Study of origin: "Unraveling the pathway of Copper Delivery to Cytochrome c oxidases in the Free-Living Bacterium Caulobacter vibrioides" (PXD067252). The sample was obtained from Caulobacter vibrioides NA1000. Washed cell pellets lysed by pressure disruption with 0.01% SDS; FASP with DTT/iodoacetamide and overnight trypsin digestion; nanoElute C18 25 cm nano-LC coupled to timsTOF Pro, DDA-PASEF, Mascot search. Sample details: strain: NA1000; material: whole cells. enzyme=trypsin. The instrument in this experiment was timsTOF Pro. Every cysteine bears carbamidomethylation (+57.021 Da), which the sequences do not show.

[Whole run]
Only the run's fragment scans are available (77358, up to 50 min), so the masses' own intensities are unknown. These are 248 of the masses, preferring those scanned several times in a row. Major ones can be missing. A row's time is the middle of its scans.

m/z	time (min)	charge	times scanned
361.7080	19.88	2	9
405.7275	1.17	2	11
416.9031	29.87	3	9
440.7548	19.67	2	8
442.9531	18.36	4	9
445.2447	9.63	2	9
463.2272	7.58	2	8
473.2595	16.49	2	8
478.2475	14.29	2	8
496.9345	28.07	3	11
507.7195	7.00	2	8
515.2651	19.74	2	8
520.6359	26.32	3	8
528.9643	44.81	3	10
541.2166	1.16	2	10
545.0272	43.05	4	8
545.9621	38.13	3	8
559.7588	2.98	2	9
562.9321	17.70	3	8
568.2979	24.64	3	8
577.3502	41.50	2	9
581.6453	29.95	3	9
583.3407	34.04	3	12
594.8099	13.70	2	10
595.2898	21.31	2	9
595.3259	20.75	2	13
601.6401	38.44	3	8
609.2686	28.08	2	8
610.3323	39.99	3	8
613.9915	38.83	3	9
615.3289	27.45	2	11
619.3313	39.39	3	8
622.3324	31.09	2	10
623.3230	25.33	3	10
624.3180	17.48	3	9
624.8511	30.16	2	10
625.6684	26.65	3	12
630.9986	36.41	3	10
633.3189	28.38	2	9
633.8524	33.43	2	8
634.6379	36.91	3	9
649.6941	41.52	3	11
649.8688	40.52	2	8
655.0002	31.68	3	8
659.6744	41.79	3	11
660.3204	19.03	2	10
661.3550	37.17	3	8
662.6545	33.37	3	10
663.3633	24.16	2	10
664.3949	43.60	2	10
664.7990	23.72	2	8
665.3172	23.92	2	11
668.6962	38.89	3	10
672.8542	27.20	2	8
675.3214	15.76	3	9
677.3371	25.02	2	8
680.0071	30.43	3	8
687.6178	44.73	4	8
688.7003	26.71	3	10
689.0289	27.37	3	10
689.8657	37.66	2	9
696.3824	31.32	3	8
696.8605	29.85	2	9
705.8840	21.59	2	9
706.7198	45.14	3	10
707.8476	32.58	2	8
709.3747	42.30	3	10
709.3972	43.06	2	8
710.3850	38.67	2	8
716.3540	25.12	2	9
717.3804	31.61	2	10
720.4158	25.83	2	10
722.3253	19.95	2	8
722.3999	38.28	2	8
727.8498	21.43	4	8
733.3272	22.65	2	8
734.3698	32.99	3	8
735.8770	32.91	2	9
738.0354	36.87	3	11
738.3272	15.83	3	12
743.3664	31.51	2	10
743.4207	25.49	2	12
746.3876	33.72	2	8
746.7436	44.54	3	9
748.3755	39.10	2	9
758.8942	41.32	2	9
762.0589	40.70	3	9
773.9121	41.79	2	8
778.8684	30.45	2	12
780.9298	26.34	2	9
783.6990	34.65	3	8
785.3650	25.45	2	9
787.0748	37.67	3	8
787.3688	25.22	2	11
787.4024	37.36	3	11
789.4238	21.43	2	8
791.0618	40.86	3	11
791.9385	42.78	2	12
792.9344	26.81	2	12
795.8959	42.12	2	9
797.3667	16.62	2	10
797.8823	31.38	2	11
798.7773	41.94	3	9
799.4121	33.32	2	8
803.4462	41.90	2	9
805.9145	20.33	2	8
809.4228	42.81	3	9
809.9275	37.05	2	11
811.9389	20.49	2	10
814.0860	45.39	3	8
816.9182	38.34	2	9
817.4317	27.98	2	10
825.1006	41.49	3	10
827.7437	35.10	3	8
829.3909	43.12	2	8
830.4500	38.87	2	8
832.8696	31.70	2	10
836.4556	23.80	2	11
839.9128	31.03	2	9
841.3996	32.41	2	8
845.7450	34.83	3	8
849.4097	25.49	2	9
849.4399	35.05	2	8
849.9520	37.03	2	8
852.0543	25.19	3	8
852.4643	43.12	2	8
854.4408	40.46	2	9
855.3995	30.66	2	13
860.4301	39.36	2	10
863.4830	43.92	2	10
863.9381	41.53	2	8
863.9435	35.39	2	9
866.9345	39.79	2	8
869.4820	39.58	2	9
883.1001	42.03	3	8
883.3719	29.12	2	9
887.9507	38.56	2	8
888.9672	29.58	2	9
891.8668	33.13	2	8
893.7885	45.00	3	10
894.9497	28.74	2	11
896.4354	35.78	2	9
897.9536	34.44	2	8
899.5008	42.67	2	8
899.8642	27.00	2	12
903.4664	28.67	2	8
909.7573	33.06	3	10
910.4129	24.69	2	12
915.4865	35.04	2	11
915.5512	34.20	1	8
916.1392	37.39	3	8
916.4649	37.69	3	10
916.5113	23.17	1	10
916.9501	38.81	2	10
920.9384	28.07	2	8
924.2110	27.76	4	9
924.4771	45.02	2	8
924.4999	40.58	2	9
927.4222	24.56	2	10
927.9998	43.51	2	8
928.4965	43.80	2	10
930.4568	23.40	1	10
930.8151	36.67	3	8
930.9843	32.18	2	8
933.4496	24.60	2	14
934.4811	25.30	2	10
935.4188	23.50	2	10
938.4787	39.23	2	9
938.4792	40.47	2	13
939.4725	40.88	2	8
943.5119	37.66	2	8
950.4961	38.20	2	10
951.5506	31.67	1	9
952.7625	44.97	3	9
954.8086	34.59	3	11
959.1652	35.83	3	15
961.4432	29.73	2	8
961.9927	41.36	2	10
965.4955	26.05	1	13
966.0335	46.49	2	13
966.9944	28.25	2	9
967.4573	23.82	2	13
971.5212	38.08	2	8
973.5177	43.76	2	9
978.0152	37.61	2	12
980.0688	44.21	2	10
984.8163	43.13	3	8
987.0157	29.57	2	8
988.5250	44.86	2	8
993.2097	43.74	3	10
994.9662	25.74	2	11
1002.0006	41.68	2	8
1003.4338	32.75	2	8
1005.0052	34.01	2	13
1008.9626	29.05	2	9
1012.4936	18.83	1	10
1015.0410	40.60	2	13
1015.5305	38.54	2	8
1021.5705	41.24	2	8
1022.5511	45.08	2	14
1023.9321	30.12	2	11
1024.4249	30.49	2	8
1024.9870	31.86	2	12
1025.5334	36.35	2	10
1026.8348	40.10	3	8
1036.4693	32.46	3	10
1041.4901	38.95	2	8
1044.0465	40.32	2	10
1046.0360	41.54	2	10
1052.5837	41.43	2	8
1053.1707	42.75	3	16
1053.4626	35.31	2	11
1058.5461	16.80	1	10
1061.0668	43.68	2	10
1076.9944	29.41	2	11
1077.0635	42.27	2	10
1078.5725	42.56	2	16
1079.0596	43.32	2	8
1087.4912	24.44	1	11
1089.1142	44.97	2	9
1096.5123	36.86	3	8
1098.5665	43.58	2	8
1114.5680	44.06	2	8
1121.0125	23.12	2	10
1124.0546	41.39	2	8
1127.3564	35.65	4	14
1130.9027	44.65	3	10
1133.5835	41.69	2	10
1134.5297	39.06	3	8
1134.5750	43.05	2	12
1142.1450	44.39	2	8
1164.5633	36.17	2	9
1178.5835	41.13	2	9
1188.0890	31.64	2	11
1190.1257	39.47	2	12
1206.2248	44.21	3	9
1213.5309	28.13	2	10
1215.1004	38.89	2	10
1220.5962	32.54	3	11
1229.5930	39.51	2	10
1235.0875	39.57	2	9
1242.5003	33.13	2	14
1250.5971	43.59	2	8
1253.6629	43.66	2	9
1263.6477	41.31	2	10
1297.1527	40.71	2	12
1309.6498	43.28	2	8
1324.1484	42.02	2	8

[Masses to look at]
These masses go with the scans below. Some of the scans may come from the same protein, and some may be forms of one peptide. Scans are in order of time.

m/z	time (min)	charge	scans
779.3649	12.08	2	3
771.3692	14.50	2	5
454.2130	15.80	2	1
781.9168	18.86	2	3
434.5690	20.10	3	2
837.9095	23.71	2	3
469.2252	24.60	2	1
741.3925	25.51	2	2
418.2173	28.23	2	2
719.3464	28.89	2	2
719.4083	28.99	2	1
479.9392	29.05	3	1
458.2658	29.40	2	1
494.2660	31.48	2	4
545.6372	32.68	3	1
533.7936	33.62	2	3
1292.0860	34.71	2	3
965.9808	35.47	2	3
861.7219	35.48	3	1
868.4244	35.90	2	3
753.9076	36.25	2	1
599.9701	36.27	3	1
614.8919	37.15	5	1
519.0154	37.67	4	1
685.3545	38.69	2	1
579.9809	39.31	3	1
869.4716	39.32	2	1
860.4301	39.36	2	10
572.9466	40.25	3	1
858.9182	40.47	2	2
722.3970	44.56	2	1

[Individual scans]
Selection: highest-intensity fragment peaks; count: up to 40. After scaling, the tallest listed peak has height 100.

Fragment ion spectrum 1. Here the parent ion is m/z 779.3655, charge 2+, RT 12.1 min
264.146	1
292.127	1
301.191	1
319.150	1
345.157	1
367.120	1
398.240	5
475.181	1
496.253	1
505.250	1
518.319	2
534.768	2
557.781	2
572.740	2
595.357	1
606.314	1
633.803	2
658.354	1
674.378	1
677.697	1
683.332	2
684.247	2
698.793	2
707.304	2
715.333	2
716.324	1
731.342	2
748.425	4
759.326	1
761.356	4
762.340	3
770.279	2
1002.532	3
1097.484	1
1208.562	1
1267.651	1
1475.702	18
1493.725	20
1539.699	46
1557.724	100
Hits:
- QYAEGNM[+15.9949]GHRPGPK (90%)
Marked peaks:
- 292.127: b2
- 301.191: y3
- 345.157: b3-18
- 398.240: y4
- 475.181: b4-17
- 505.250: y9^2
- 633.803: y12^2
- 674.378: y6-17
- 683.332: y13-64^2
- 715.333: y13^2
- 748.425: y7
- 1557.724: parent

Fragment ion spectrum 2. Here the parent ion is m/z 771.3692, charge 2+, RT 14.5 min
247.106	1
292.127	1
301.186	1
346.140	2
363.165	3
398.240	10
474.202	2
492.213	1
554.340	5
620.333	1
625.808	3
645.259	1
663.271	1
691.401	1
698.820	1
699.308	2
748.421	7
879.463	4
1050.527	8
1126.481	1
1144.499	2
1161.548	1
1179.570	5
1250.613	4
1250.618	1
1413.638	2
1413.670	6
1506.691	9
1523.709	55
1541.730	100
Compared with scan 1, the neutral mass is about 15.99 Da lighter. Recurring here: that scan's b2, y3, y4 and y7. Shifted by that mass, divided by the ion's charge: scan 1's y12^2 to 625.808.
Hits:
- QYAEGNMGHRPGPK (99%)
Marked peaks:
- 292.127: b2
- 301.186: y3
- 346.140: b3-17
- 363.165: b3
- 398.240: y4
- 474.202: b4-18
- 492.213: b4
- 554.340: y5
- 625.808: y12^2
- 645.259: b6-18
- 663.271: b6
- 691.401: y6
- 698.820: y13-17^2
- 748.421: y7
- 879.463: y8
- 1050.527: y10
- 1126.481: b10-18
- 1144.499: b10
- 1161.548: y11-18
- 1179.570: y11
- 1250.613: y12
- 1413.670: y13
- 1541.730: parent

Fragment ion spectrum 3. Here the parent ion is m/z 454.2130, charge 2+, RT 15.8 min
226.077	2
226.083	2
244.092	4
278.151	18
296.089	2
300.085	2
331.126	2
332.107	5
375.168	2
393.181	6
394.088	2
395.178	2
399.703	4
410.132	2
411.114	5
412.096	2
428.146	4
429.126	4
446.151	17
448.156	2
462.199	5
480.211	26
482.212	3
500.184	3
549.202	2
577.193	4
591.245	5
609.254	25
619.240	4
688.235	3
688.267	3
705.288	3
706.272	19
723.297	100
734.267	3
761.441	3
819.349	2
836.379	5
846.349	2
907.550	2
Hits:
- AINESDMK (99%)
Marked peaks:
- 226.083: int. NE-18
- 244.092: int. NE
- 278.151: y2
- 331.126: int. NES
- 332.107: int. ESD
- 375.168: y3-18
- 393.181: y3
- 446.151: int. NESD
- 462.199: y4-18
- 480.211: y4
- 591.245: y5-18
- 609.254: y5
- 705.288: y6-18
- 706.272: y6-17
- 723.297: y6
- 819.349: y7-17
- 836.379: y7

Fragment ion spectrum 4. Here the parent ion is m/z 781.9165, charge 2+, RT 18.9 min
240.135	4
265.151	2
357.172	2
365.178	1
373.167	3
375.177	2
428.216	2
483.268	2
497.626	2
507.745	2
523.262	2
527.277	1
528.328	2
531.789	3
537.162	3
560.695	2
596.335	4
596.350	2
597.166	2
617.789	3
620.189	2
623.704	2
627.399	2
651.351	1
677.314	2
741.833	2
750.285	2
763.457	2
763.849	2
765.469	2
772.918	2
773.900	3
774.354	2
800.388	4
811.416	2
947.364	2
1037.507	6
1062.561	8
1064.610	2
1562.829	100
Hits:
- DKEKPSDHVPVVGR (90%)
Marked peaks:
- 373.167: b3
- 483.268: y9^2
- 531.789: y10^2
- 651.351: y12-18^2
- 763.457: y7
- 772.918: parent-18^2
- 800.388: b7
- 1062.561: y10
- 1562.829: parent

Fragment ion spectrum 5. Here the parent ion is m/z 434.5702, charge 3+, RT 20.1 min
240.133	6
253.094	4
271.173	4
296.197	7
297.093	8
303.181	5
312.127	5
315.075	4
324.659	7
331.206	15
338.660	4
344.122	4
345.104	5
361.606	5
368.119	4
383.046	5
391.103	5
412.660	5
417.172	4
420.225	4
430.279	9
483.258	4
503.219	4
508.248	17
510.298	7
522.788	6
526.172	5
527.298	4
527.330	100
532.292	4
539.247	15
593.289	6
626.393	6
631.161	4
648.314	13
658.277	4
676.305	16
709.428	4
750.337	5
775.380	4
Hits:
- [-18.0106]-EKPSDHVPVVGR (40%)
- anything else (60%)
Marked peaks:
- 240.133: b2
- 253.094: int. DH
- 296.197: int. VPV
- 331.206: y3
- 338.660: b6^2
- 430.279: y4
- 483.258: y9^2
- 510.298: y5-17
- 522.788: y10-18^2
- 527.330: y5
- 539.247: b5
- 626.393: y6
- 648.314: a6
- 676.305: b6
- 775.380: b7

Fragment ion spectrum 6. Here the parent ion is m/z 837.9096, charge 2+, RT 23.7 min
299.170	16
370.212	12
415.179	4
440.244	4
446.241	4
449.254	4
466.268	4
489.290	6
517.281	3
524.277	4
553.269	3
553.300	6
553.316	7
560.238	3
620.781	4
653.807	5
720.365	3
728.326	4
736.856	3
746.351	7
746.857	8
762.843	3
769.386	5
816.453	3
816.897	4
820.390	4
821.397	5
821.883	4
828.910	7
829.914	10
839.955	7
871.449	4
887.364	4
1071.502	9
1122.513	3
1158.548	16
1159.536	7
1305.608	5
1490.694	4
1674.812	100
Hits:
- AINAFSNSTTN[+0.9840]SYKR (98%)
Marked peaks:
- 299.170: b3
- 370.212: b4
- 446.241: int. INAF
- 449.254: y3-17
- 466.268: y3
- 517.281: b5
- 553.316: y4
- 736.856: y13-18^2
- 769.386: y6
- 828.910: parent-18^2
- 1071.502: y9
- 1122.513: b11
- 1158.548: y10
- 1305.608: y11
- 1490.694: y13
- 1674.812: parent

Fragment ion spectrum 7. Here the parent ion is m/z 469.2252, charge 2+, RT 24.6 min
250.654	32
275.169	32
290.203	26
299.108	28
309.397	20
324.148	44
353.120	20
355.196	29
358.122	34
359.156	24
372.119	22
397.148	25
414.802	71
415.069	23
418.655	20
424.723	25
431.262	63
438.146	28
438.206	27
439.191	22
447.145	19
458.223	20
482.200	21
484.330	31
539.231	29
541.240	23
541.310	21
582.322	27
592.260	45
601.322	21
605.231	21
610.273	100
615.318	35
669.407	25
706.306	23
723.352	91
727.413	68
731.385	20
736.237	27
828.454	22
Hits:
- DVIATCMK (90%)
Marked peaks:
- 539.231: y4
- 592.260: y5-18
- 610.273: y5
- 723.352: y6

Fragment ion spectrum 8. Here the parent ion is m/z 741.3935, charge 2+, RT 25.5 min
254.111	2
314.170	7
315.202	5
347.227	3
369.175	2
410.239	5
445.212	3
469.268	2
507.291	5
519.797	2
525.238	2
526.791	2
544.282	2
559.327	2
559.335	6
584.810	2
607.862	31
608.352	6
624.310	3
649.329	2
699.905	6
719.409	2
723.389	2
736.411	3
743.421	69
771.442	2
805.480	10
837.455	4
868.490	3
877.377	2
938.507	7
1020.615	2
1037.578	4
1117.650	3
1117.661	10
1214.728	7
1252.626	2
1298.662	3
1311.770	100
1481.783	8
Hits:
- ALEMVTTGQHVPAK (90%)
Marked peaks:
- 314.170: b3
- 315.202: y3
- 445.212: b4
- 544.282: b5
- 584.810: y11^2
- 624.310: b12-17^2
- 649.329: y12^2
- 736.411: y7
- 837.455: y8
- 938.507: y9
- 1037.578: y10
- 1481.783: parent

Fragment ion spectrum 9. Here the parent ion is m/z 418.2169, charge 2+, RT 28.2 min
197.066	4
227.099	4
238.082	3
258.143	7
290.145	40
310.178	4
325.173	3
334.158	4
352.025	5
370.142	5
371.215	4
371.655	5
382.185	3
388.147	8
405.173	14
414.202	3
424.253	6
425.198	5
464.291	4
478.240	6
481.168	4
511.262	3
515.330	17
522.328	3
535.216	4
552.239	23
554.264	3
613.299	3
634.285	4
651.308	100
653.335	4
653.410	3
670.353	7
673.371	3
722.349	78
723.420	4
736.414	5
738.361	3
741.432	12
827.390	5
Hits:
- IAVFDDR (95%)
Marked peaks:
- 290.145: y2
- 388.147: y3-17
- 405.173: y3
- 535.216: y4-17
- 552.239: y4
- 634.285: y5-17
- 651.308: y5
- 722.349: y6

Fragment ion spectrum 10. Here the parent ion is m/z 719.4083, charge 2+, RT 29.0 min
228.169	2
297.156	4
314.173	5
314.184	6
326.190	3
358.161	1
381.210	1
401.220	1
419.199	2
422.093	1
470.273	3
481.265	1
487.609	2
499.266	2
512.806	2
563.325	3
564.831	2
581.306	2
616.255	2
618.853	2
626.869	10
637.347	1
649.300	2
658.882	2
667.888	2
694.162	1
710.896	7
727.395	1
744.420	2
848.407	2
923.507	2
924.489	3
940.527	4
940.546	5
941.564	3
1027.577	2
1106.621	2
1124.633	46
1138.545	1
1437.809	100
Hits:
- NAKPSPVVEEVIR (90%)
Marked peaks:
- 297.156: b3-17
- 314.184: b3
- 358.161: int. VEE
- 626.869: y11^2
- 710.896: parent-17^2
- 727.395: y6-17
- 744.420: y6
- 923.507: y8-17
- 940.546: y8
- 1027.577: y9
- 1106.621: y10-18
- 1124.633: y10
- 1437.809: parent

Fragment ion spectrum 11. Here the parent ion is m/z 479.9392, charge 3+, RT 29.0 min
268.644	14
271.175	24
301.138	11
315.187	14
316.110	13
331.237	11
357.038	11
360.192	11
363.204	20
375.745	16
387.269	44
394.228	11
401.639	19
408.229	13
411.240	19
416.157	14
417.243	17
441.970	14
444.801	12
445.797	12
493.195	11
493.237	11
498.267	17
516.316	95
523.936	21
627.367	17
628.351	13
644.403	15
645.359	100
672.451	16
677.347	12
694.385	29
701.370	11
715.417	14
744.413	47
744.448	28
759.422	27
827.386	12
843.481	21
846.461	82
Hits:
- NAKPSPVVEEVIR (99%)
Marked peaks:
- 271.175: y2-17
- 387.269: y3
- 411.240: b4
- 498.267: b5
- 516.316: y4
- 645.359: y5
- 694.385: b7
- 744.413: y6
- 843.481: y7

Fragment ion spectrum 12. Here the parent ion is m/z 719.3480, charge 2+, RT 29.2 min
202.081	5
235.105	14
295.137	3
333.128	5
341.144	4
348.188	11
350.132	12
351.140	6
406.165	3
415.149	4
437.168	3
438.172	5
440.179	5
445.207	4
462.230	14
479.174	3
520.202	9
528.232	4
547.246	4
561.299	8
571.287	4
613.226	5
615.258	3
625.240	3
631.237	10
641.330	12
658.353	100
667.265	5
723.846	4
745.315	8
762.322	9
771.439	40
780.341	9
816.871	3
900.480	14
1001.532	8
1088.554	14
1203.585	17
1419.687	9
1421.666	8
Hits:
- SFDSTELPVNSNK (99%)
Marked peaks:
- 202.081: int. NS
- 235.105: b2
- 348.188: y3
- 350.132: b3
- 437.168: b4
- 445.207: y4-17
- 462.230: y4
- 520.202: b5-18
- 561.299: y5
- 641.330: y6-17
- 658.353: y6
- 667.265: b6
- 762.322: b7-18
- 771.439: y7
- 780.341: b7
- 900.480: y8
- 1001.532: y9
- 1088.554: y10
- 1203.585: y11

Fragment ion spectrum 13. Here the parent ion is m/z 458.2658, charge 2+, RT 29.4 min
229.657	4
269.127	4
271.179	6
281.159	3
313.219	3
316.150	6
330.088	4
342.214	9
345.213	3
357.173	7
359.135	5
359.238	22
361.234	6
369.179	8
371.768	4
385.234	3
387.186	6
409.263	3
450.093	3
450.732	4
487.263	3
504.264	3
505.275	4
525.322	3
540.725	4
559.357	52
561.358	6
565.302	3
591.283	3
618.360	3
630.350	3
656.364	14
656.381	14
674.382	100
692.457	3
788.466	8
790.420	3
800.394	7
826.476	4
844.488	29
Hits:
- AGLDTVAIR (99%)
Marked peaks:
- 229.657: y4^2
- 271.179: y2-17
- 316.150: int. DTV
- 342.214: y3-17
- 357.173: b4
- 359.238: y3
- 385.234: y7-18^2
- 387.186: int. GLDT
- 559.357: y5
- 656.364: y6-18
- 674.382: y6
- 826.476: y8-18
- 844.488: y8

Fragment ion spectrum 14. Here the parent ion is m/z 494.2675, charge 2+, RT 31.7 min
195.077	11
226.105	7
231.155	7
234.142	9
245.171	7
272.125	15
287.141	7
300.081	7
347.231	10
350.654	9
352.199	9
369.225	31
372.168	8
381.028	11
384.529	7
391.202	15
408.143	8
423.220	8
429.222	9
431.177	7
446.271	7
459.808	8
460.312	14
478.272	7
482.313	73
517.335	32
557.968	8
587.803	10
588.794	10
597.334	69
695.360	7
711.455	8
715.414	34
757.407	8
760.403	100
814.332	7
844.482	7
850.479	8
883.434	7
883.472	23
Hits:
- NLYDLPPR (99%)
Marked peaks:
- 352.199: y3-17
- 369.225: y3
- 391.202: b3
- 482.313: y4
- 597.334: y5
- 760.403: y6

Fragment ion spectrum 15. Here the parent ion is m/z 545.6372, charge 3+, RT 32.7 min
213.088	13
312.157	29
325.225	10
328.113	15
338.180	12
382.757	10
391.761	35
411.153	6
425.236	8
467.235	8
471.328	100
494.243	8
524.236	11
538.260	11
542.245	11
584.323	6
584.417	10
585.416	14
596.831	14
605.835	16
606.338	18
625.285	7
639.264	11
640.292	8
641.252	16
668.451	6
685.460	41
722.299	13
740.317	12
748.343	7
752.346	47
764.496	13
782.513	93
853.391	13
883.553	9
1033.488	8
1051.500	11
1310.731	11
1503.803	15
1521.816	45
Hits:
- IPDVPDDTPTIPVKK (99%)
Marked peaks:
- 213.088: int. PD
- 312.157: int. PDV
- 325.225: int. PVK
- 328.113: int. PDD
- 382.757: y7-18^2
- 391.761: y7^2
- 425.236: b4
- 471.328: y4
- 524.236: int. PDVPD
- 584.417: y5
- 596.831: y11-18^2
- 605.835: y11^2
- 606.338: y11^2 13C
- 639.264: int. PDVPDD
- 685.460: y6
- 752.346: b7
- 764.496: y7-18
- 782.513: y7
- 853.391: b8
- 883.553: y8
- 1033.488: b10-18
- 1051.500: b10
- 1503.803: y14-18
- 1521.816: y14

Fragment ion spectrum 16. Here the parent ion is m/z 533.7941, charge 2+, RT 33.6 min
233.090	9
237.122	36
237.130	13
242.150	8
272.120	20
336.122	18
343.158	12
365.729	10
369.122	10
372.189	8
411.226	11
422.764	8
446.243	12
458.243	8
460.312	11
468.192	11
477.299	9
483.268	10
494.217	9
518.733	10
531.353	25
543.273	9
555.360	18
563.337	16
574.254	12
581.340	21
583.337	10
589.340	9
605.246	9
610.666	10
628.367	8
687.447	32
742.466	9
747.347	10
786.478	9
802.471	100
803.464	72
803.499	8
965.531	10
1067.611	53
Hits:
- TYN[+0.9840]GVALLSK (99%)
Marked peaks:
- 237.122: a2
- 336.122: int. YN[+0.9840]G
- 460.312: y4
- 483.268: y9^2
- 531.353: y5
- 687.447: y7
- 802.471: y8
- 965.531: y9

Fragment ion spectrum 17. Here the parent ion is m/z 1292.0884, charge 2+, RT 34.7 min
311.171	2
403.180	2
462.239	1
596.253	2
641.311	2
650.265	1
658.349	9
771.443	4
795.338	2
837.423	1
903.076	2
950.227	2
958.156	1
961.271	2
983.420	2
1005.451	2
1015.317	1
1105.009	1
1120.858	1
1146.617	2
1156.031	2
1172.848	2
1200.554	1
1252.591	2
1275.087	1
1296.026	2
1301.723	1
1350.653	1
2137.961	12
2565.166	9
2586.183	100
Relative to scan 12, this peptide measures about 1145.48 Da heavier. The peaks in common include scan 12's y4, y6 and y7.
Hits:
- WSTAPHDTSYSFDSTELPVNSNK (90%)
Marked peaks:
- 462.239: y4
- 658.349: y6
- 771.443: y7
- 795.338: b7
- 983.420: b9
- 1105.009: y20^2
- 1350.653: y12
- 2137.961: y19

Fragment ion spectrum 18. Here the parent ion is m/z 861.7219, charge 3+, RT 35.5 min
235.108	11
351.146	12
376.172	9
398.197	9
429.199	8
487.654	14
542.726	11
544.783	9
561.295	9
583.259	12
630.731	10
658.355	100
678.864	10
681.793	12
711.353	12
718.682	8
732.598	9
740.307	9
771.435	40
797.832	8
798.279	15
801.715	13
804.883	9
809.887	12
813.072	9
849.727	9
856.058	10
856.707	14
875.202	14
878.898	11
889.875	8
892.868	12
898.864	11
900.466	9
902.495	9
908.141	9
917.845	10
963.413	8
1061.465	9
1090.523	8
Compared with scan 12, this peptide measures about 1145.46 Da heavier. Shared peaks include that scan's y5, y6, y7 and y8.
Hits:
- WSTAPHDTSYSFDSTELPVNSNK (90%)
Marked peaks:
- 544.783: y10^2
- 561.295: y5
- 658.355: y6
- 681.793: b12-18^2
- 771.435: y7
- 856.058: parent-17^3
- 900.466: y8
- 963.413: b17^2
- 1061.465: b19^2

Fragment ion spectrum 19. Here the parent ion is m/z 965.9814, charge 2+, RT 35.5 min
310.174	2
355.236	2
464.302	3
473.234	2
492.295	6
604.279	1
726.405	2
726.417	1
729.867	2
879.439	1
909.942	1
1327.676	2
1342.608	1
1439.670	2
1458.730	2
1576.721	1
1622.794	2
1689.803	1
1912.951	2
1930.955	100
Hits:
- LQLHPHPVEFEMYYK (99%)
Marked peaks:
- 310.174: y2
- 355.236: b3
- 473.234: y3
- 492.295: b4
- 604.279: y4
- 726.405: b6
- 729.867: b12^2
- 1327.676: b11
- 1342.608: y10
- 1439.670: y11
- 1458.730: b12
- 1576.721: y12
- 1689.803: y13
- 1930.955: parent

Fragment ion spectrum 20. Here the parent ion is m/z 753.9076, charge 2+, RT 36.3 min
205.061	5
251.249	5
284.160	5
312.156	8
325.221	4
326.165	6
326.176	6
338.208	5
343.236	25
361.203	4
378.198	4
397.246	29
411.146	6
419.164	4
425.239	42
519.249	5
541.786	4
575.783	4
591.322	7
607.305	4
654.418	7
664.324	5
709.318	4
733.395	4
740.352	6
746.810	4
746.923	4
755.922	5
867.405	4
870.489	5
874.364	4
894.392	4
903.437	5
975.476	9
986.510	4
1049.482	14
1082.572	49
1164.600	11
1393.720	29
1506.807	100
Against scan 15, the neutral mass is about 128.09 Da lighter. Shared peaks include that scan's b4. Shifted by that mass, divided by the ion's charge: that scan's y4 to 343.236 (y3 here), y7 to 654.418 (y6 here), y11^2 to 541.786 (y10^2 here), y14 to 1393.720 (y13 here).
Hits:
- IPDVPDDTPTIPVK (90%)
Marked peaks:
- 312.156: int. PDV
- 325.221: y3-18
- 326.176: b3
- 343.236: y3
- 397.246: a4
- 425.239: b4
- 541.786: y10^2
- 591.322: y11^2
- 654.418: y6
- 870.489: y8
- 1082.572: y10
- 1164.600: b11
- 1393.720: y13
- 1506.807: parent

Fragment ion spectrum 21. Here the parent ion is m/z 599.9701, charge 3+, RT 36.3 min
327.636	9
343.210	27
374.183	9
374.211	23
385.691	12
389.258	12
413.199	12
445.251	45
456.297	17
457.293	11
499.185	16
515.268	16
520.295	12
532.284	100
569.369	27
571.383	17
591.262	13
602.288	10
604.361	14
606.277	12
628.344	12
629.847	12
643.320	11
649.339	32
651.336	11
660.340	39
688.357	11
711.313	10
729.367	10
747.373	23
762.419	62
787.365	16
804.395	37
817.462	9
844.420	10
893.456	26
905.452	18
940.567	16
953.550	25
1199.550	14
Hits:
- KLFMELMTGSQSAAQR (99%)
Marked peaks:
- 374.211: y3
- 389.258: b3
- 445.251: y4
- 520.295: b4
- 532.284: y5
- 643.320: y6-17
- 649.339: b5
- 660.340: y6
- 729.367: y7-18
- 747.373: y7
- 762.419: b6
- 787.365: y8-17
- 804.395: y8
- 893.456: b7
- 905.452: y9

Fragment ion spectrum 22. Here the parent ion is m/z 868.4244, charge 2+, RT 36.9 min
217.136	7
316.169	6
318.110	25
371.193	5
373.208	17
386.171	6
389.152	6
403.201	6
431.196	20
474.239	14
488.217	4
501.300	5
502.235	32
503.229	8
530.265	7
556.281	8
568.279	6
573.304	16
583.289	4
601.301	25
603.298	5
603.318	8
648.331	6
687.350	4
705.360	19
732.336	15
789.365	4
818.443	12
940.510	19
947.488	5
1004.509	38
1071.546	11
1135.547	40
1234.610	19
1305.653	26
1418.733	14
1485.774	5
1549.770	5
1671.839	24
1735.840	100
Hits:
- GEMLAVMGELGM[+15.9949]KPEK (99%)
Marked peaks:
- 316.169: int. MLA
- 318.110: b3
- 373.208: y3
- 403.201: a4
- 431.196: b4
- 474.239: y8^2
- 501.300: y4
- 502.235: b5
- 568.279: y10^2
- 573.304: a6
- 583.289: b6-18
- 601.301: b6
- 648.331: y5
- 687.350: y6-18
- 705.360: y6
- 732.336: b7
- 789.365: b8
- 818.443: y7
- 940.510: y9-64
- 947.488: y8
- 1004.509: y9
- 1071.546: y10-64
- 1135.547: y10
- 1234.610: y11
- 1305.653: y12
- 1418.733: y13
- 1485.774: y14-64
- 1549.770: y14
- 1735.840: parent

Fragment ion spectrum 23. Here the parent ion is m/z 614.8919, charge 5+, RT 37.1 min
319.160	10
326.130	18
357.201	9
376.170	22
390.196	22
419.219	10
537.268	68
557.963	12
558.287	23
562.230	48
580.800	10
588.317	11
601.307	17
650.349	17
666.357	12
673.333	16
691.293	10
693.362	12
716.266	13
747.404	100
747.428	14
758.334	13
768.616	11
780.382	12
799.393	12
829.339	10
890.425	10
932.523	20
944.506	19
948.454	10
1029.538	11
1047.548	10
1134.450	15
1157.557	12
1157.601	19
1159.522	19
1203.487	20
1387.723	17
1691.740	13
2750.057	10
Hits:
- PMFADNGSGMHVHQSIWQDGKPLFAGDK (90%)
Marked peaks:
- 319.160: y3
- 326.130: int. GMH
- 376.170: b3
- 390.196: y4
- 537.268: y5
- 562.230: b5
- 650.349: y6
- 691.293: b13^2
- 716.266: b7-17
- 747.404: y7
- 932.523: y9
- 1029.538: y10-18
- 1047.548: y10
- 1157.601: y11-18
- 1691.740: b16-18

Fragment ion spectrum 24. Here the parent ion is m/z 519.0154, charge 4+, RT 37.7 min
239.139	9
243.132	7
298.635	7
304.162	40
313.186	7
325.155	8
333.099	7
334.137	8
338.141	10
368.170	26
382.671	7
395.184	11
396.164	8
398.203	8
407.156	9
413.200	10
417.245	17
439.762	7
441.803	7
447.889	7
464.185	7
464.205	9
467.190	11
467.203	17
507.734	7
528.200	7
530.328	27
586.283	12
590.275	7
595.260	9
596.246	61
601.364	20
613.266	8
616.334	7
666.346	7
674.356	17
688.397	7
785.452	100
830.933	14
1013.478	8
Hits:
- QFHAELGDDFKPSALLER (99%)
Marked peaks:
- 243.132: int. EL
- 304.162: y2
- 313.186: int. KPS
- 395.184: b3-18
- 396.164: b3-17
- 413.200: b3
- 417.245: y3
- 467.203: b4-17
- 530.328: y4
- 595.260: b5-18
- 596.246: b5-17
- 601.364: y5
- 613.266: b5
- 674.356: y12^2
- 688.397: y6
- 785.452: y7
- 830.933: y15^2

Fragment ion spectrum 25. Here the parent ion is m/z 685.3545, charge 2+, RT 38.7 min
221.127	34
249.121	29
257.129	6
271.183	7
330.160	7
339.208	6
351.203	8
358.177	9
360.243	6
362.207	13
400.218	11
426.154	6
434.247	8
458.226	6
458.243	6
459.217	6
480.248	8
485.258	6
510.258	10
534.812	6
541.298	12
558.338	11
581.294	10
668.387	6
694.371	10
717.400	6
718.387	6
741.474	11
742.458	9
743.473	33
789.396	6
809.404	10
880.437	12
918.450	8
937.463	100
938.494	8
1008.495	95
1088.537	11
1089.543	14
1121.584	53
Hits:
- TFIAGADITEFGK (99%)
Marked peaks:
- 221.127: a2
- 249.121: b2
- 351.203: y3
- 362.207: b3
- 480.248: y4
- 581.294: y5
- 694.371: y6
- 809.404: y7
- 880.437: y8
- 937.463: y9
- 1008.495: y10
- 1121.584: y11

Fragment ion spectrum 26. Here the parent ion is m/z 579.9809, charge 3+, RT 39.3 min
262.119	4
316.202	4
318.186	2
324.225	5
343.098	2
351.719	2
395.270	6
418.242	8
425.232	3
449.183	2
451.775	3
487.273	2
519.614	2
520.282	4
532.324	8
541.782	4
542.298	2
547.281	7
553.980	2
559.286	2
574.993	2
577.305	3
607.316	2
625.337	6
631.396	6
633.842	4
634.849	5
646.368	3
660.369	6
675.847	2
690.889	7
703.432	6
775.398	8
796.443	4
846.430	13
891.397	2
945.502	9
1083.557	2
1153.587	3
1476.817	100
Hits:
- FNPLIAHVADLETAAR (99%)
Marked peaks:
- 262.119: b2
- 418.242: y4
- 532.324: int. PLIAH
- 541.782: y10^2
- 547.281: y5
- 577.305: y11^2
- 625.337: y12-17^2
- 631.396: int. PLIAHV
- 633.842: y12^2
- 660.369: y6
- 775.398: y7
- 846.430: y8
- 945.502: y9
- 1153.587: y11
- 1476.817: y14

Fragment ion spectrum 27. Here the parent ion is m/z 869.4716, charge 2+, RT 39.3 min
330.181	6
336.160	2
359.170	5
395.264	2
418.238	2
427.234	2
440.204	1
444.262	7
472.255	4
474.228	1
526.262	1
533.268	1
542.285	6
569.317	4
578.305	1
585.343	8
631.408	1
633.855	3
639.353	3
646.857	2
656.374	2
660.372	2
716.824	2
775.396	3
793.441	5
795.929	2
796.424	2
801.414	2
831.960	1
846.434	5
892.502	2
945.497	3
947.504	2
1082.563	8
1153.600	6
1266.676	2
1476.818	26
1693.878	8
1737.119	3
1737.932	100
Same neutral mass as scan 26, at another charge and at about the same time. Recurring here: scan 26's y4, y6, y7, y8, y9, y11, y12^2 and y14.
Hits:
- FNPLIAHVADLETAAR (99%)
Marked peaks:
- 359.170: b3
- 395.264: int. PLIA
- 418.238: y4
- 444.262: a4
- 472.255: b4
- 533.268: y10-17^2
- 585.343: b5
- 633.855: y12^2
- 639.353: b6-17
- 656.374: b6
- 660.372: y6
- 775.396: y7
- 793.441: b7
- 795.929: y15^2
- 796.424: y15^2 13C
- 846.434: y8
- 892.502: b8
- 945.497: y9
- 1082.563: y10
- 1153.600: y11
- 1266.676: y12
- 1476.818: y14
- 1737.932: parent

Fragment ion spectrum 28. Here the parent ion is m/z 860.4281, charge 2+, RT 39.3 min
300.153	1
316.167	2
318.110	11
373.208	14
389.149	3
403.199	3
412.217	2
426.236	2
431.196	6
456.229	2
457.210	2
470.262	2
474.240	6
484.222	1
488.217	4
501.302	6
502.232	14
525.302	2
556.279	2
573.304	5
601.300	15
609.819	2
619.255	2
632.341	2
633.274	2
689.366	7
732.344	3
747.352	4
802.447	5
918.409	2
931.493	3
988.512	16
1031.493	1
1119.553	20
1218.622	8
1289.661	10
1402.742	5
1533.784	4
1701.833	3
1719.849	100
Against scan 22, the neutral mass is about 15.99 Da lighter. Recurring here: that scan's b3, b4, b5, b6, b7, y3 and y4. Moved by the same mass: that scan's y5 to 632.341, y6 to 689.366, y7 to 802.447, y8 to 931.493, y9 to 988.512.
Hits:
- GEMLAVMGELGMKPEK (99%)
Marked peaks:
- 300.153: int. GEL
- 316.167: int. MLA
- 318.110: b3
- 373.208: y3
- 403.199: a4
- 431.196: b4
- 474.240: a5
- 484.222: b5-18
- 501.302: y4
- 502.232: b5
- 573.304: a6
- 601.300: b6
- 609.819: y11^2
- 632.341: y5
- 689.366: y6
- 732.344: b7
- 802.447: y7
- 918.409: b9
- 931.493: y8
- 988.512: y9
- 1031.493: b10
- 1119.553: y10
- 1218.622: y11
- 1289.661: y12
- 1402.742: y13
- 1533.784: y14
- 1719.849: parent

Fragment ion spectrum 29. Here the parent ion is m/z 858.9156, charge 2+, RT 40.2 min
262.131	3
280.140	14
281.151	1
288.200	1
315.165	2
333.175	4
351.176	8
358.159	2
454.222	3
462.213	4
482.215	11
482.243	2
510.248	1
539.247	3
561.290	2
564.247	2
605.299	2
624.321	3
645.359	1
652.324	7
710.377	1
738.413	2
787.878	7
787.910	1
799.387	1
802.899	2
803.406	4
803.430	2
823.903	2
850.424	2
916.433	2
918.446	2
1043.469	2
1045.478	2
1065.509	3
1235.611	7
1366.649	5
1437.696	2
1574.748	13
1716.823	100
Hits:
- AAHAMGLFDELVEEGK (99%)
Marked peaks:
- 262.131: b3-18
- 280.140: b3
- 315.165: y3-18
- 333.175: y3
- 351.176: b4
- 358.159: int. DEL
- 454.222: a5
- 462.213: y4
- 482.215: b5
- 539.247: b6
- 561.290: y5
- 652.324: b7
- 787.878: y14^2
- 799.387: b8
- 803.406: y7
- 918.446: y8
- 1043.469: b10
- 1065.509: y9
- 1235.611: y11
- 1366.649: y12
- 1437.696: y13
- 1574.748: y14
- 1716.823: parent

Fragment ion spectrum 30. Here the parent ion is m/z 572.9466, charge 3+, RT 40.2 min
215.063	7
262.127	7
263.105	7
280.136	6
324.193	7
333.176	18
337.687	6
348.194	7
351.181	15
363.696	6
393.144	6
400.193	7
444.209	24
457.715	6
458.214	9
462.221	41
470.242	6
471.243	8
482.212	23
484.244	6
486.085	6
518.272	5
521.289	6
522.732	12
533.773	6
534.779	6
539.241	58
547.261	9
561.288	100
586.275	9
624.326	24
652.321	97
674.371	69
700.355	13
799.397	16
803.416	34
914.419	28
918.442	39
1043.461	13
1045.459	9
The same neutral mass as scan 29, at another charge and at about the same time. Recurring here: scan 29's b7, b8, b10, y3, y4, y5, y7 and y8.
Hits:
- AAHAMGLFDELVEEGK (99%)
Marked peaks:
- 262.127: b3-18
- 263.105: int. FD
- 280.136: b3
- 333.176: y3
- 337.687: y6^2
- 351.181: b4
- 400.193: b8^2
- 444.209: y4-18
- 457.715: b9^2
- 462.221: y4
- 471.243: int. ELVE
- 482.212: b5
- 539.241: b6
- 561.288: y5
- 624.326: a7
- 652.321: b7
- 674.371: y6
- 799.397: b8
- 803.416: y7
- 914.419: b9
- 918.442: y8
- 1043.461: b10

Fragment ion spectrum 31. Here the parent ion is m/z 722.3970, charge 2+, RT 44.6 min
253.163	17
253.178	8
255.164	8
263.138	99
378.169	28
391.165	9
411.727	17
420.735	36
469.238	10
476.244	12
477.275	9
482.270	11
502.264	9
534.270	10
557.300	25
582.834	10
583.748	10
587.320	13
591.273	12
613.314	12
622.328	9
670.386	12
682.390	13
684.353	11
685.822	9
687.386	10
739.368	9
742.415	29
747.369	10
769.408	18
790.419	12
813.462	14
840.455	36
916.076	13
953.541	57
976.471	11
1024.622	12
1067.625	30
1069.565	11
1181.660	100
Hits:
- LRPDLSSAIIDPF (99%)
Marked peaks:
- 253.163: b2-17
- 263.138: y2
- 378.169: y3
- 411.727: b8-18^2
- 420.735: b8^2
- 477.275: b9^2
- 482.270: b4
- 682.390: b6
- 769.408: b7
- 840.455: b8
- 953.541: b9
- 1181.660: b11

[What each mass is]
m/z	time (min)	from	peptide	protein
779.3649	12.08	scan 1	QYAEGNM[+15.9949]GHRPGPK	glnA
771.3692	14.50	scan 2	QYAEGNMGHRPGPK	glnA
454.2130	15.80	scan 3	AINESDMK	glnA
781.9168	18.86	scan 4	DKEKPSDHVPVVGR	Exodeoxyribonuclease III (A0A0H3C856)
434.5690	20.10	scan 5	[-18.0106]-EKPSDHVPVVGR (only a guess)	Exodeoxyribonuclease III (A0A0H3C856), if the peptide is right
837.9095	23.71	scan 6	AINAFSNSTTN[+0.9840]SYKR	glnA
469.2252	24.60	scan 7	DVIATCMK	fadJ
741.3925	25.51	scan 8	ALEMVTTGQHVPAK	fadJ
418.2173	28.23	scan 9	IAVFDDR	Threonylcarbamoyl-AMP synthase (A0A0H3CDG1)
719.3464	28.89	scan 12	SFDSTELPVNSNK	glnA
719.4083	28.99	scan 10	NAKPSPVVEEVIR	fadJ
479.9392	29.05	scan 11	NAKPSPVVEEVIR	fadJ
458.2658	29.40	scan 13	AGLDTVAIR	Threonylcarbamoyl-AMP synthase (A0A0H3CDG1)
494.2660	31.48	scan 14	NLYDLPPR	glnA
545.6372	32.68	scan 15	IPDVPDDTPTIPVKK	fadJ
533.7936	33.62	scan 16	TYN[+0.9840]GVALLSK	Exodeoxyribonuclease III (A0A0H3C856)
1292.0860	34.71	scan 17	WSTAPHDTSYSFDSTELPVNSNK	glnA
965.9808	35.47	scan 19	LQLHPHPVEFEMYYK	glnA
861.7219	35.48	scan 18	WSTAPHDTSYSFDSTELPVNSNK	glnA
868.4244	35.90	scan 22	GEMLAVMGELGM[+15.9949]KPEK	glnA
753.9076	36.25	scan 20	IPDVPDDTPTIPVK	fadJ
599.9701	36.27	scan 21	KLFMELMTGSQSAAQR	fadJ
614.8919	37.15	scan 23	PMFADNGSGMHVHQSIWQDGKPLFAGDK	glnA
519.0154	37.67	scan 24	QFHAELGDDFKPSALLER	fadJ
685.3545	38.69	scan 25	TFIAGADITEFGK	fadJ
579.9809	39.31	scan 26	FNPLIAHVADLETAAR	Threonylcarbamoyl-AMP synthase (A0A0H3CDG1)
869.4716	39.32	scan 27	FNPLIAHVADLETAAR	Threonylcarbamoyl-AMP synthase (A0A0H3CDG1)
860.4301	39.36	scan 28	GEMLAVMGELGMKPEK	glnA
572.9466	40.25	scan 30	AAHAMGLFDELVEEGK	fadJ
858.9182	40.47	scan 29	AAHAMGLFDELVEEGK	fadJ
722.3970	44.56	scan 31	LRPDLSSAIIDPF	glnA

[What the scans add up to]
- Scans 1, 2, 3, 6, 12, 14, 17, 18, 19, 22, 23, 28 and 31: 10 peptides of Glutamine synthetase (glnA, A0A0H3C9D7). These scans cover residues 61-81, 142-178, 195-210, 260-287, 308-322, 396-403 and 454-468 of its 469 residues.
- Scans 4 and 16: 2 peptides of Exodeoxyribonuclease III (CCNA_02090, A0A0H3C856). These scans cover residues 61-70 and 246-259 of its 262 residues. Scan 5 may belong here too.
- Scans 7, 8, 10, 11, 15, 20, 21, 24, 25, 29 and 30: 9 peptides of Multifunctional fatty acid oxidation complex subunit alpha FadJ (fadJ, A0A0H3CEI3). These scans cover residues 65-77, 156-185, 265-280, 292-306, 463-470, 576-588 and 668-685 of its 696 residues.
- Scans 9, 13, 26 and 27: 3 peptides of Threonylcarbamoyl-AMP synthase (CCNA_03501, A0A0H3CDG1). These scans cover residues 68-90 and 121-129 of its 325 residues.